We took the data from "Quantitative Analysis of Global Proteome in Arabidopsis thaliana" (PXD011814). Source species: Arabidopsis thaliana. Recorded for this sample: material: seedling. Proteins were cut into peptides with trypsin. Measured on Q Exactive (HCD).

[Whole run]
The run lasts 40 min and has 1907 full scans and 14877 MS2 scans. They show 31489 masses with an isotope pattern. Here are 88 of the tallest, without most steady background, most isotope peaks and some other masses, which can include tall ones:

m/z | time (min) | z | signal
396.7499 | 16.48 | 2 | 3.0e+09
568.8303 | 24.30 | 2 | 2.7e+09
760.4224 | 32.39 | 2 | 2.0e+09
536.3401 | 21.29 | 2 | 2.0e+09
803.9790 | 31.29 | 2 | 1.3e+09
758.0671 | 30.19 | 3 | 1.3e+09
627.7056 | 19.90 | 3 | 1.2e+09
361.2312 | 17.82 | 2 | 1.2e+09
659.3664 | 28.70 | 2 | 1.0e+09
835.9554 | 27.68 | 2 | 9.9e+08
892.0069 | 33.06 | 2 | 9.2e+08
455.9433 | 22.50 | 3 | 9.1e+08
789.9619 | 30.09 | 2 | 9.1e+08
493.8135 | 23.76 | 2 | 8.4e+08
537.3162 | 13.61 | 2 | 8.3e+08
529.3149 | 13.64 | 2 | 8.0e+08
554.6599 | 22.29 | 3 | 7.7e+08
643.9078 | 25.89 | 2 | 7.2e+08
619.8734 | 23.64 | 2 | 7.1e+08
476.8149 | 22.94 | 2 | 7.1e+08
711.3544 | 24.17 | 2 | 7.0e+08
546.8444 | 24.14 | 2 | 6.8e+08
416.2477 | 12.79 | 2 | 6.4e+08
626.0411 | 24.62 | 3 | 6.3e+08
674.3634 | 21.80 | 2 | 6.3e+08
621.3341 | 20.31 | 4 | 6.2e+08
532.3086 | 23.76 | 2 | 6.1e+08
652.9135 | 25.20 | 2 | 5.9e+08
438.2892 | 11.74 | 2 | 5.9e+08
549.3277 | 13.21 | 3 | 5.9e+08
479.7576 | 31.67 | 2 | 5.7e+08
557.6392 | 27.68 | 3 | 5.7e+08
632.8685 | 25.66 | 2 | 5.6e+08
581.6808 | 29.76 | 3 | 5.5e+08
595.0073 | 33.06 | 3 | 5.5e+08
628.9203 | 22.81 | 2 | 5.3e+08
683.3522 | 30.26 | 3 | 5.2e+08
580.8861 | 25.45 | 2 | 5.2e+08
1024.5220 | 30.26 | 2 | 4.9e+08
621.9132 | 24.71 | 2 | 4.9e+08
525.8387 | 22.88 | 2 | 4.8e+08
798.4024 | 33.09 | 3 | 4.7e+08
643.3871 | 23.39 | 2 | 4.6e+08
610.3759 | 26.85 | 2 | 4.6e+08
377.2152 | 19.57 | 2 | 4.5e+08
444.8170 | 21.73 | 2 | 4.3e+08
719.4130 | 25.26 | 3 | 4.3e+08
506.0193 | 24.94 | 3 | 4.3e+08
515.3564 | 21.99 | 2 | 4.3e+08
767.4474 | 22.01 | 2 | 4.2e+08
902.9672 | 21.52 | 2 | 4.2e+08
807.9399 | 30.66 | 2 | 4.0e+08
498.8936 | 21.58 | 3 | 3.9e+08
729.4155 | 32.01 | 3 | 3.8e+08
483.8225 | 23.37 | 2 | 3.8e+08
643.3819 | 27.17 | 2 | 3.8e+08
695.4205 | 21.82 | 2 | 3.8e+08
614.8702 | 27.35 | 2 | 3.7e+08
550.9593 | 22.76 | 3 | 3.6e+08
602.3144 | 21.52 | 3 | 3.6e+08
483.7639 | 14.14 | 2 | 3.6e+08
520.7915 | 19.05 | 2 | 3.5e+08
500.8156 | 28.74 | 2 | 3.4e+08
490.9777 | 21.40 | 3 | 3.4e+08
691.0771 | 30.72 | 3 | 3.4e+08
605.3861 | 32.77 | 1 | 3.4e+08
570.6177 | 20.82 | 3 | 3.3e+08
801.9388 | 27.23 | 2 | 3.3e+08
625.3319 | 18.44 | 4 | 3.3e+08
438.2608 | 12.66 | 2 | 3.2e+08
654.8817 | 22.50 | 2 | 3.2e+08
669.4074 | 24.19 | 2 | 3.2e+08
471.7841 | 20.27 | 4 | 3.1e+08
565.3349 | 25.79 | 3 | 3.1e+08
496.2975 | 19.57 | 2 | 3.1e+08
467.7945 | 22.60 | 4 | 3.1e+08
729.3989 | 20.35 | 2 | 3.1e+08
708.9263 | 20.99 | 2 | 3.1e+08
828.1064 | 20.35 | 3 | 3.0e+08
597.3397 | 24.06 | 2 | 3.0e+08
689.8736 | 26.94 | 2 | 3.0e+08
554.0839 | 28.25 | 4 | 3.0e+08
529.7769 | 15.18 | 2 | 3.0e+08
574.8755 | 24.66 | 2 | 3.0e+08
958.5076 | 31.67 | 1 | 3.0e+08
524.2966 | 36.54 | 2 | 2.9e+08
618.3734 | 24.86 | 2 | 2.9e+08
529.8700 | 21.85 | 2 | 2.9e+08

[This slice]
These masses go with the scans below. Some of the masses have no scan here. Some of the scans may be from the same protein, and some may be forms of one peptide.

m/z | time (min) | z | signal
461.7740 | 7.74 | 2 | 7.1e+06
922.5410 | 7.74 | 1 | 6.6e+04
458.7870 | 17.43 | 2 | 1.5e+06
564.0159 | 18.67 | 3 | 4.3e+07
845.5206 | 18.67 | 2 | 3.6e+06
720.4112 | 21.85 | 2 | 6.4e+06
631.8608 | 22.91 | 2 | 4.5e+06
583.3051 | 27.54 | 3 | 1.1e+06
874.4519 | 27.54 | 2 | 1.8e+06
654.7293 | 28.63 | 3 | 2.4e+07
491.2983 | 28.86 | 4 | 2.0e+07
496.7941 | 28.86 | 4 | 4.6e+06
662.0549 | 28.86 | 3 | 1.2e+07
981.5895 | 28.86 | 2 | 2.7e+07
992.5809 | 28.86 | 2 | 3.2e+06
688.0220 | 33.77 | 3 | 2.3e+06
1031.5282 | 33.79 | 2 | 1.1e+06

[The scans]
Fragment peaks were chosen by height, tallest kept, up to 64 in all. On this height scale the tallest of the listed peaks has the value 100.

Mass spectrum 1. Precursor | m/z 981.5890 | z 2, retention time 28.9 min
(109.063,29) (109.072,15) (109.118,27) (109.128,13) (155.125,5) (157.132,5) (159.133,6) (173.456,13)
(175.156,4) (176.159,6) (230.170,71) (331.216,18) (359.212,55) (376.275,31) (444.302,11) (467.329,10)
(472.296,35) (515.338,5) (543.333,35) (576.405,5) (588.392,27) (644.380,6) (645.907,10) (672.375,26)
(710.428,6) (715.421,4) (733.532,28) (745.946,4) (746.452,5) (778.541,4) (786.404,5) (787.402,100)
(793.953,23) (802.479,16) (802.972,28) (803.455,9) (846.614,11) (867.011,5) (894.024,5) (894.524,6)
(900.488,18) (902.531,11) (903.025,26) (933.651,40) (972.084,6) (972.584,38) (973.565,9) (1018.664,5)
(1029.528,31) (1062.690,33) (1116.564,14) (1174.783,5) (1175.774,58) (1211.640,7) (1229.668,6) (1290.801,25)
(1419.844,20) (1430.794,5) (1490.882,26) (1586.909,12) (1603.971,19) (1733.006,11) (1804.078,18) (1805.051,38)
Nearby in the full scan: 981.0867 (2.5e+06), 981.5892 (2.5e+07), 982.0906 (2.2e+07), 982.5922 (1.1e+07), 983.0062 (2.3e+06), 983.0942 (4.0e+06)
Sequence: (+229.16)-ELAEDIESLK(+229.16)K(+229.16)
Probability correct: 99%
Alternatives: -
Protein: Protein CURVATURE THYLAKOID 1A, chloroplastic (CURT1A, O04616)
Fragment ions: 230.170 -> tag ion, 331.216 -> a1, 359.212 -> b1, 376.275 -> y1, 444.302 -> a2, 472.296 -> b2, 515.338 -> a3, 543.333 -> b3, 588.392 -> y6 2+, 644.380 -> a4, 645.907 -> y7 2+, 672.375 -> b4, 710.428 -> y8 2+, 733.532 -> y2, 745.946 -> y9 2+, 746.452 -> y9 2+ 13C, 787.402 -> b5, 793.953 -> b10 2+, 802.479 -> y10 2+, 846.614 -> y3, 900.488 -> b6, 933.651 -> y4, 972.584 -> prec-H2O 2+, 1029.528 -> b7, 1062.690 -> y5, 1116.564 -> b8, 1175.774 -> y6, 1211.640 -> b9-H2O, 1290.801 -> y7, 1419.844 -> y8, 1490.882 -> y9, 1586.909 -> b10, 1603.971 -> y10

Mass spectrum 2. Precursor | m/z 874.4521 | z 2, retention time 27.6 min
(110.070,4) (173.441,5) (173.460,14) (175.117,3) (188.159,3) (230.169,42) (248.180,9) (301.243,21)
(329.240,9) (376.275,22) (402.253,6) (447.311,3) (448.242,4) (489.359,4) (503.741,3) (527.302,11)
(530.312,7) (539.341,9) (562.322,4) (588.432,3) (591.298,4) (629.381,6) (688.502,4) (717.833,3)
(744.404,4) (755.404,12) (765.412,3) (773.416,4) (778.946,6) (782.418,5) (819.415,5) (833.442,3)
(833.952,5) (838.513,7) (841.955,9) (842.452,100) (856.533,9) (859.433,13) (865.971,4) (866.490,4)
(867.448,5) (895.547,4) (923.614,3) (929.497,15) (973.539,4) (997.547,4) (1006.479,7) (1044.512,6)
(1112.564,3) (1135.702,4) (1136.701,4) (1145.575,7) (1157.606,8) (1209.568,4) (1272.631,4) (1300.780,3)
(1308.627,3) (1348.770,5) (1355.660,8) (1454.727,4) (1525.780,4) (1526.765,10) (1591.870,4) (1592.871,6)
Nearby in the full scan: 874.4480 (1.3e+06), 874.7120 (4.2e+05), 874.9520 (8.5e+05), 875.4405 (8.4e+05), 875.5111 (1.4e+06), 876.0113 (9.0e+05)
Sequence: (+229.16)-VM(+15.99)DIDFNEYK(+229.16)
Probability correct: 99%
Alternatives: -
Protein: hypothetical protein (AT9943_LOCUS11431, A0A7G2EML3)
Fragment ions: 230.169 -> tag ion, 301.243 -> a1, 329.240 -> b1, 376.275 -> y1, 527.302 -> b3-CH4SO, 539.341 -> y2, 591.298 -> b3, 782.418 -> y4, 819.415 -> b5, 842.452 -> prec-CH4SO 2+, 929.497 -> y5, 1044.512 -> y6, 1145.575 -> b8-CH4SO, 1157.606 -> y7, 1209.568 -> b8, 1272.631 -> y8, 1308.627 -> b9-CH4SO

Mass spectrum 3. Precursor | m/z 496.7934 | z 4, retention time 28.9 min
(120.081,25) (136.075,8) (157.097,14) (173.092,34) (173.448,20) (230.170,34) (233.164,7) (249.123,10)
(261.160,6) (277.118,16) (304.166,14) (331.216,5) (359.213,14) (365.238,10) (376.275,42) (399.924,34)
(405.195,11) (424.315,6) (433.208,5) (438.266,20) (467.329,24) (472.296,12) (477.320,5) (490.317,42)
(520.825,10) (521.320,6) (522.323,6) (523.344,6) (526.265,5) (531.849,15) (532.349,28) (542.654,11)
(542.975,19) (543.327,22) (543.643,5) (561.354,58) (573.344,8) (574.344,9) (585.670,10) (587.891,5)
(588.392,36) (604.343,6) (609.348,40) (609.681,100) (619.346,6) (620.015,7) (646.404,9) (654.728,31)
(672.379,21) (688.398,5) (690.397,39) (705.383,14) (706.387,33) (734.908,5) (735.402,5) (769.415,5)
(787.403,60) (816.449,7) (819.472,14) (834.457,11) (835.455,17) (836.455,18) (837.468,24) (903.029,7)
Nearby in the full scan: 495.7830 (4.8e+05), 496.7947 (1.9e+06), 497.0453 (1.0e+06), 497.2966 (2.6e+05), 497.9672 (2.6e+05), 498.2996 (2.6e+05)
Relative to scan 1, the neutral mass is about 21.98 Da heavier. Recurring here: that scan's b1, b2, b4, y1 and y6 2+.
Sequence: (+229.16)-ELAEDIESLK(+229.16)K(+229.16) + a sodium ion in place of a proton (+21.982 Da) (site open)
Probability correct: 90%
Alternatives: -
Protein: Protein CURVATURE THYLAKOID 1A, chloroplastic (CURT1A, O04616)
Fragment ions: 230.170 -> tag ion, 331.216 -> a1, 359.213 -> b1, 376.275 -> y1, 438.266 -> y7 3+, 467.329 -> y4 2+, 472.296 -> b2, 531.849 -> y5 2+, 542.654 -> y10 3+, 588.392 -> y6 2+, 672.379 -> b4

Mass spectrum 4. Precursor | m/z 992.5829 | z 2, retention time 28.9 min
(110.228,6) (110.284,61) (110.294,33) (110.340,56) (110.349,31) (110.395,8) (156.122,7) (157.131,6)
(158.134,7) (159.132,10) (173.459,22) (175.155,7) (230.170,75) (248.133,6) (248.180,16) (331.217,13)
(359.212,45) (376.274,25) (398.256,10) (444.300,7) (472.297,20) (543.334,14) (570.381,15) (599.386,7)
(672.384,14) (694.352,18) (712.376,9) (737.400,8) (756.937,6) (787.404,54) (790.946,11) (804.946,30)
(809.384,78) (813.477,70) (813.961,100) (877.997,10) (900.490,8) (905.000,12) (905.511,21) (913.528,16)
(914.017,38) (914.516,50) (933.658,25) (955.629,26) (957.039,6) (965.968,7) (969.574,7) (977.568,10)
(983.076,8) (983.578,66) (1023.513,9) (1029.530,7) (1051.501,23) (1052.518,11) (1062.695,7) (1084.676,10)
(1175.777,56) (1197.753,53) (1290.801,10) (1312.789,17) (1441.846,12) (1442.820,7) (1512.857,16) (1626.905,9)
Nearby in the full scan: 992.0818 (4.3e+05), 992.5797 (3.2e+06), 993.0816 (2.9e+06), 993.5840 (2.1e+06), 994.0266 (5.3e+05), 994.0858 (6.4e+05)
The same neutral mass as scan 3, in a different charge state and at about the same time. A modification may sit on another residue here, which would move the fragments between the two sites. Recurring here: that scan's b1, b2, b4 and y1.
Sequence: (+229.16)-ELAEDIESLK(+229.16)K(+229.16) + a sodium ion in place of a proton (+21.982 Da) (site open)
Probability correct: 90%
Alternatives: -
Protein: Protein CURVATURE THYLAKOID 1A, chloroplastic (CURT1A, O04616)
Fragment ions: 230.170 -> tag ion, 331.217 -> a1, 359.212 -> b1, 376.274 -> y1, 444.300 -> a2, 472.297 -> b2, 543.334 -> b3, 599.386 -> y6 2+, 672.384 -> b4, 756.937 -> y9 2+, 787.404 -> b5, 804.946 -> b10 2+, 813.477 -> y10 2+, 900.490 -> b6, 933.658 -> y4, 983.578 -> prec-H2O 2+, 1023.513 -> a7, 1051.501 -> b7, 1084.676 -> y5, 1197.753 -> y6, 1312.789 -> y7, 1441.846 -> y8, 1512.857 -> y9

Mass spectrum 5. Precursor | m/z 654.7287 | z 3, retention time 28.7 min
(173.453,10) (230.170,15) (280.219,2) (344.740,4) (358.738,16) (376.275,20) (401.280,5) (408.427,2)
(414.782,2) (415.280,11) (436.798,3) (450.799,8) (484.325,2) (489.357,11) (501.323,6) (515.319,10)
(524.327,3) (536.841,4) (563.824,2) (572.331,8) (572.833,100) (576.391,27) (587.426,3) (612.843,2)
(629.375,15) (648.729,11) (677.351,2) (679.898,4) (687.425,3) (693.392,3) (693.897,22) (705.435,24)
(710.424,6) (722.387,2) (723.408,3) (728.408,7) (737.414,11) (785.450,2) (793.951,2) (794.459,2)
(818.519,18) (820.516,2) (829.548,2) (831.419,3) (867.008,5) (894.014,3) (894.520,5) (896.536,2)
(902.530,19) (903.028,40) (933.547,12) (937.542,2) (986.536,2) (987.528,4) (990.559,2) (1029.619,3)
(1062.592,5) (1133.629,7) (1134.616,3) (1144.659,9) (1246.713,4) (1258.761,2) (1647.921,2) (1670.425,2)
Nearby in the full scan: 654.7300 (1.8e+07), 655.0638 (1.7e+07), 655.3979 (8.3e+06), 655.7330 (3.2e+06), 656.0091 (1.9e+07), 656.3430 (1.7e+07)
Sequence: (+229.16)-K(+229.16)ELAEDIESLK(+229.16)
Probability correct: 99%
Alternatives: -
Protein: Protein CURVATURE THYLAKOID 1A, chloroplastic (CURT1A, O04616)
Fragment ions: 230.170 -> tag ion, 358.738 -> b2 2+, 376.275 -> y1, 415.280 -> b3 2+, 450.799 -> b4 2+, 489.357 -> y2, 515.319 -> b5 2+, 563.824 -> b6-H2O 2+, 572.833 -> b6 2+, 576.391 -> y3, 587.426 -> b1, 629.375 -> b7 2+, 648.729 -> prec-H2O 3+, 687.425 -> y4-H2O, 693.897 -> b8 2+, 705.435 -> y4, 728.408 -> b9-H2O 2+, 737.414 -> b9 2+, 785.450 -> b10-NH3 2+, 793.951 -> b10 2+, 794.459 -> b10 2+ 13C, 818.519 -> y5, 829.548 -> b3, 933.547 -> y6, 1029.619 -> b5, 1062.592 -> y7, 1133.629 -> y8, 1144.659 -> b6, 1246.713 -> y9

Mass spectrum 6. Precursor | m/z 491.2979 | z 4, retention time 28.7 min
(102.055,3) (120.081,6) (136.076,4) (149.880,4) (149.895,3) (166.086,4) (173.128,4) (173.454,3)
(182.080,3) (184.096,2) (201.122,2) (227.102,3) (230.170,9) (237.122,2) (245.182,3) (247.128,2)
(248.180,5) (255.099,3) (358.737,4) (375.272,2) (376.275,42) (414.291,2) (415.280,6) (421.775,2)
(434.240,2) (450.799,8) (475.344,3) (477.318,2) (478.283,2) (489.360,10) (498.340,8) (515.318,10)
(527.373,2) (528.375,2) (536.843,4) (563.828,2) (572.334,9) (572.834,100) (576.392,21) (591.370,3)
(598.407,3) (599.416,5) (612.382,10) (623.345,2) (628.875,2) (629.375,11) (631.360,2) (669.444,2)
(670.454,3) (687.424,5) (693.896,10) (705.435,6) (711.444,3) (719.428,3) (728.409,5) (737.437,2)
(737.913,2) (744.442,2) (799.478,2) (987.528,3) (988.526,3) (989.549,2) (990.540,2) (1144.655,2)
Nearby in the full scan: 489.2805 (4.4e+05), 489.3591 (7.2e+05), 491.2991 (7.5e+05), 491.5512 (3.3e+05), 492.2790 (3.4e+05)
The same neutral mass as scan 5, at another charge and at about the same time. Shared peaks include scan 5's b6, b6 2+, b7 2+, b8 2+, y1, y2, y3 and y4.
Sequence: (+229.16)-K(+229.16)ELAEDIESLK(+229.16)
Probability correct: 99%
Alternatives: -
Protein: Protein CURVATURE THYLAKOID 1A, chloroplastic (CURT1A, O04616)
Fragment ions: 102.055 -> immonium E, 173.128 -> int(SL-CO), 201.122 -> int(SL), 230.170 -> tag ion, 245.182 -> y2 2+, 358.737 -> b2 2+, 376.275 -> y1, 415.280 -> b3 2+, 450.799 -> b4 2+, 489.360 -> y2, 515.318 -> b5 2+, 563.828 -> b6-H2O 2+, 572.834 -> b6 2+, 576.392 -> y3, 629.375 -> b7 2+, 687.424 -> y4-H2O, 693.896 -> b8 2+, 705.435 -> y4, 728.409 -> b9-H2O 2+, 1144.655 -> b6

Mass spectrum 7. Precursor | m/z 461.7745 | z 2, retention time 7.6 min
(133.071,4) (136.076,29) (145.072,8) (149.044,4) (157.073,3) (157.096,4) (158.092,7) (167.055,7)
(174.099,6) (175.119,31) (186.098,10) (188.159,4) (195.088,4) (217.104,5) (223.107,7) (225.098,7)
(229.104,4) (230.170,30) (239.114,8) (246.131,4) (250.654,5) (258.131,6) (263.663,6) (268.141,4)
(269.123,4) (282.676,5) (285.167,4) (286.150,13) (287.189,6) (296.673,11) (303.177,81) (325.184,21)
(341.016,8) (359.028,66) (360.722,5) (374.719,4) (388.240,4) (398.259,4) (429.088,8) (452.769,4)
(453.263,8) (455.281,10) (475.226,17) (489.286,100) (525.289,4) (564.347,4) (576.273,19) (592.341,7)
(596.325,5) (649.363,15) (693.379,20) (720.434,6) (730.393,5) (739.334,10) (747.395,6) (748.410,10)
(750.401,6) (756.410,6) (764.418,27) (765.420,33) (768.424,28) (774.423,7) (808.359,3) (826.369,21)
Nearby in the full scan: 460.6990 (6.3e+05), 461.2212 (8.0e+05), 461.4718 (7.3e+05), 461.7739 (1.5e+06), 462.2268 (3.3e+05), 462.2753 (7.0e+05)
Sequence: (+229.16)-PAGHGVR
Probability correct: 99%
Alternatives: -
Protein: Large ribosomal subunit protein eL21z/eL21y (RPL21A, Q43291) (or a close relative)
Fragment ions: 158.092 -> y1-NH3, 175.119 -> y1, 230.170 -> tag ion, 296.673 -> b4 2+, 325.184 -> b5 2+, 374.719 -> b6 2+, 398.259 -> b2, 452.769 -> prec-H2O 2+, 453.263 -> prec-NH3 2+, 455.281 -> b3, 525.289 -> y5, 564.347 -> a4, 592.341 -> b4, 596.325 -> y6, 649.363 -> b5

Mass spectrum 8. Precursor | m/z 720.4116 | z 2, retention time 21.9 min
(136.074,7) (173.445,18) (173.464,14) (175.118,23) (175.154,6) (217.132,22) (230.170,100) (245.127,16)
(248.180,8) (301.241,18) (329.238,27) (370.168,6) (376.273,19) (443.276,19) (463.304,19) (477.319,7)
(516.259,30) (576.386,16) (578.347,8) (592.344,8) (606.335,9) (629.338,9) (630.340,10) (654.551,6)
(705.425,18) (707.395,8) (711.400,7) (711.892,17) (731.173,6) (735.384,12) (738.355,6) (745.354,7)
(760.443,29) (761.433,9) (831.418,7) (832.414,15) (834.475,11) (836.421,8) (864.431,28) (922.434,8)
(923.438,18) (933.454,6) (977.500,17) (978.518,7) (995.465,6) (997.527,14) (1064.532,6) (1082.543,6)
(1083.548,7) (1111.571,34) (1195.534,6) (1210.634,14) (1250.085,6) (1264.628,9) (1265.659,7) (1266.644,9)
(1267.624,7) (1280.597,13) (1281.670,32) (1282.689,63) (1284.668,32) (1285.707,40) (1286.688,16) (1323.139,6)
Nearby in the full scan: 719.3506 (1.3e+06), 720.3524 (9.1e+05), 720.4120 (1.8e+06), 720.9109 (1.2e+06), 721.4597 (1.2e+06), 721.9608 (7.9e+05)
Sequence: (+229.16)-VNYEEISK(+229.16)
Probability correct: 99%
Alternatives: -
Protein: ATP-dependent Clp protease proteolytic subunit 4, chloroplastic (CLPP4, Q94B60)
Fragment ions: 136.074 -> immonium Y, 230.170 -> tag ion, 301.241 -> a1, 329.238 -> b1, 376.273 -> y1, 443.276 -> b2, 463.304 -> y2, 576.386 -> y3, 578.347 -> a3, 606.335 -> b3, 705.425 -> y4, 711.400 -> prec-H2O 2+, 711.892 -> prec-NH3 2+, 735.384 -> b4, 834.475 -> y5, 836.421 -> a5, 864.431 -> b5, 977.500 -> b6, 997.527 -> y6, 1064.532 -> b7, 1111.571 -> y7

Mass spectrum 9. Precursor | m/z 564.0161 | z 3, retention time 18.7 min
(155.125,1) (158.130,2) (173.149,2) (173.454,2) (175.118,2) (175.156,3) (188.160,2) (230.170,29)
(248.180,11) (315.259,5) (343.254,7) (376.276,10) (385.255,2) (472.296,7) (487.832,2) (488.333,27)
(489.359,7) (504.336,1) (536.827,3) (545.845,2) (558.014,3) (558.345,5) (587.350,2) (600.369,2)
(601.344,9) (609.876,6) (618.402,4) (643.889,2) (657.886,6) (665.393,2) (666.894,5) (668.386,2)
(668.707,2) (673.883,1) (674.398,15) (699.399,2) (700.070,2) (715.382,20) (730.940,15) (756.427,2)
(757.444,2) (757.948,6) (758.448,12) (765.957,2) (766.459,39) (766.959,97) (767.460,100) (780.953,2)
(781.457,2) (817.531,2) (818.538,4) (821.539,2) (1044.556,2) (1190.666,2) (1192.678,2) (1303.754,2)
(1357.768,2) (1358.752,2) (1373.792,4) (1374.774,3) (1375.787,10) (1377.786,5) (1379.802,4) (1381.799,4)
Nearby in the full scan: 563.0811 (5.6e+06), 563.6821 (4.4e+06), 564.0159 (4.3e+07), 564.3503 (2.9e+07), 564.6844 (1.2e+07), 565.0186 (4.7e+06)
Sequence: (+229.16)-IEQDK(+229.16)EIK(+229.16)
Probability correct: 99%
Alternatives: -
Protein: Ubiquitin carboxyl-terminal hydrolase 3 (UCH3, Q8GWE1)
Fragment ions: 230.170 -> tag ion, 315.259 -> a1, 343.254 -> b1, 376.276 -> y1, 472.296 -> b2, 488.333 -> y4 2+, 489.359 -> y2, 536.827 -> b5 2+, 545.845 -> y5 2+, 558.014 -> prec-H2O 3+, 558.345 -> prec-NH3 3+, 601.344 -> b6 2+, 609.876 -> y6 2+, 618.402 -> y3, 657.886 -> b7 2+, 665.393 -> y7-H2O 2+, 674.398 -> y7 2+, 715.382 -> b4

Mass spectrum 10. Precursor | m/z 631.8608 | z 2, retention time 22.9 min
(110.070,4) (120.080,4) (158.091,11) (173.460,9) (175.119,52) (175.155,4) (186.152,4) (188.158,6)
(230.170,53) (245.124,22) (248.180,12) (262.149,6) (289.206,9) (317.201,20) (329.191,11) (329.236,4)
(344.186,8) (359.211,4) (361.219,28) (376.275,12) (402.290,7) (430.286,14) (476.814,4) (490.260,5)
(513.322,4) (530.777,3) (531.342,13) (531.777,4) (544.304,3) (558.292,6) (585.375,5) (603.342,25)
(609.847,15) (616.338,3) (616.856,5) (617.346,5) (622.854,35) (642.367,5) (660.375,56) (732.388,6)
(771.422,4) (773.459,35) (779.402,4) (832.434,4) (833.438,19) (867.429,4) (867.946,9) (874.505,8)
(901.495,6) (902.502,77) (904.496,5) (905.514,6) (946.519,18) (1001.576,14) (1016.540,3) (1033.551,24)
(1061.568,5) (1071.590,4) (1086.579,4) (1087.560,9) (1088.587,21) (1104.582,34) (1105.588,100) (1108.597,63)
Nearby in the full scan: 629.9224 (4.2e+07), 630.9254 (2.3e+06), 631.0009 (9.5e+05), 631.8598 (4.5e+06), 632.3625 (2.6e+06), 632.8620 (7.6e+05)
Sequence: (+229.16)-SLTELEVSR
Probability correct: 99%
Alternatives: -
Protein: hypothetical protein (AT9943_LOCUS11431, A0A7G2EML3)
Fragment ions: 158.091 -> y1-NH3, 175.119 -> y1, 230.170 -> tag ion, 245.124 -> y2-NH3, 262.149 -> y2, 289.206 -> a1, 317.201 -> b1, 361.219 -> y3, 402.290 -> a2, 430.286 -> b2, 490.260 -> y4, 513.322 -> b3-H2O, 603.342 -> y5, 622.854 -> prec-H2O 2+, 642.367 -> b4-H2O, 660.375 -> b4, 732.388 -> y6, 773.459 -> b5, 833.438 -> y7, 874.505 -> a6, 902.502 -> b6, 946.519 -> y8, 1001.576 -> b7

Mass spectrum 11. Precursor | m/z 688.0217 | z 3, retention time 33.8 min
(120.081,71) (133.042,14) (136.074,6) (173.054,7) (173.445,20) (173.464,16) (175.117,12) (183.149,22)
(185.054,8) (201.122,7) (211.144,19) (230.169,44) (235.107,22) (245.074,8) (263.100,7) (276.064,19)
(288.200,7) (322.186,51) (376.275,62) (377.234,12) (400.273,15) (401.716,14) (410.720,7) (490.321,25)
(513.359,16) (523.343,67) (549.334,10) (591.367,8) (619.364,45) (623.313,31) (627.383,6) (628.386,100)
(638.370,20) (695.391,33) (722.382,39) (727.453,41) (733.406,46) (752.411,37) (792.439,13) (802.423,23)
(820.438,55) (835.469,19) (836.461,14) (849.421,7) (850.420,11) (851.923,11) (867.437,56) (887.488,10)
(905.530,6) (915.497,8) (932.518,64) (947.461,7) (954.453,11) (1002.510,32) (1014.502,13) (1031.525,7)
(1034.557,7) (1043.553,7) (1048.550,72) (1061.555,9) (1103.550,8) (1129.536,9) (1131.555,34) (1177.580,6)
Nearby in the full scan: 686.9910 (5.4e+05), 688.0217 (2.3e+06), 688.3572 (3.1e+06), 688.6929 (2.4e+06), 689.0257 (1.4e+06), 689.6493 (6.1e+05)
Sequence: (+229.16)-FLENSLDFN(+0.98)GGDFK(+229.16)
Probability correct: 99%
Alternatives: -
Protein: Cytochrome P450, family 706, subfamily A, polypeptide 1 (CYP706A1, F4JLY4)
Fragment ions: 120.081 -> immonium F, 173.054 -> int(N(+0.98)G), 201.122 -> int(SL), 230.169 -> tag ion, 235.107 -> int(DF-CO), 263.100 -> int(DF), 376.275 -> y1, 377.234 -> b1, 490.321 -> b2, 523.343 -> y2, 591.367 -> a3, 619.364 -> b3, 638.370 -> y3, 695.391 -> y4, 733.406 -> b4, 752.411 -> y5, 792.439 -> a5, 802.423 -> b5-H2O, 820.438 -> b5, 849.421 -> y6-H2O, 850.420 -> y6-NH3, 867.437 -> y6, 1014.502 -> y7, 1031.525 -> b7-NH3, 1048.550 -> b7, 1129.536 -> y8

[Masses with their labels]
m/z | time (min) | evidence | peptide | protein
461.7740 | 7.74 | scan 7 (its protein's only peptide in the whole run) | (+229.16)-PAGHGVR | RPL21A (or a close relative) (rests on one peptide)
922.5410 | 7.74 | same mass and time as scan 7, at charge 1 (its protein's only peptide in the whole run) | (+229.16)-PAGHGVR | RPL21A (or a close relative) (rests on one peptide)
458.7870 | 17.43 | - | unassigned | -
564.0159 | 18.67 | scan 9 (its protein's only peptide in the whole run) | (+229.16)-IEQDK(+229.16)EIK(+229.16) | UCH3 (rests on one peptide)
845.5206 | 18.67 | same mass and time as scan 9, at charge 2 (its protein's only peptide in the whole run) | (+229.16)-IEQDK(+229.16)EIK(+229.16) | UCH3 (rests on one peptide)
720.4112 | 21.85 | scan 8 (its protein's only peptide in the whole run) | (+229.16)-VNYEEISK(+229.16) | CLPP4 (rests on one peptide)
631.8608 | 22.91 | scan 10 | (+229.16)-SLTELEVSR | hypothetical protein (A0A7G2EML3)
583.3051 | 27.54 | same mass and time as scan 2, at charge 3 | (+229.16)-VM(+15.99)DIDFNEYK(+229.16) | hypothetical protein (A0A7G2EML3)
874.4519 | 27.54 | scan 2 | (+229.16)-VM(+15.99)DIDFNEYK(+229.16) | hypothetical protein (A0A7G2EML3)
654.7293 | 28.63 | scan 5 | (+229.16)-K(+229.16)ELAEDIESLK(+229.16) | CURT1A
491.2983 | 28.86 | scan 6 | (+229.16)-K(+229.16)ELAEDIESLK(+229.16) | CURT1A
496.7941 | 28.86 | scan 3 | (+229.16)-ELAEDIESLK(+229.16)K(+229.16) with a sodium ion in place of a proton (+21.982 Da); the site is not settled | CURT1A
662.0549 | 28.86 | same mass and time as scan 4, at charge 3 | (+229.16)-ELAEDIESLK(+229.16)K(+229.16) plus a sodium ion in place of a proton (+21.982 Da), site not determined | CURT1A
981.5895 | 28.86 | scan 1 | (+229.16)-ELAEDIESLK(+229.16)K(+229.16) | CURT1A
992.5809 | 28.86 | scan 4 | (+229.16)-ELAEDIESLK(+229.16)K(+229.16) with a sodium ion in place of a proton (+21.982 Da); the site is not settled | CURT1A
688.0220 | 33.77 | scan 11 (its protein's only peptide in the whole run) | (+229.16)-FLENSLDFN(+0.98)GGDFK(+229.16) | CYP706A1 (rests on one peptide)
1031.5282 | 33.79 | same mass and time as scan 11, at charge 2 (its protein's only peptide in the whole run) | (+229.16)-FLENSLDFN(+0.98)GGDFK(+229.16) | CYP706A1 (rests on one peptide)

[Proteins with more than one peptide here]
- Scans 1, 3, 4, 5 and 6: 2 peptides of Protein CURVATURE THYLAKOID 1A, chloroplastic (CURT1A, O04616). These scans cover residues 147-158 of its 164 residues.
- Scans 2 and 10: 2 peptides of hypothetical protein (AT9943_LOCUS11431, A0A7G2EML3). These scans cover residues 30-39 and 553-561 of its 788 residues.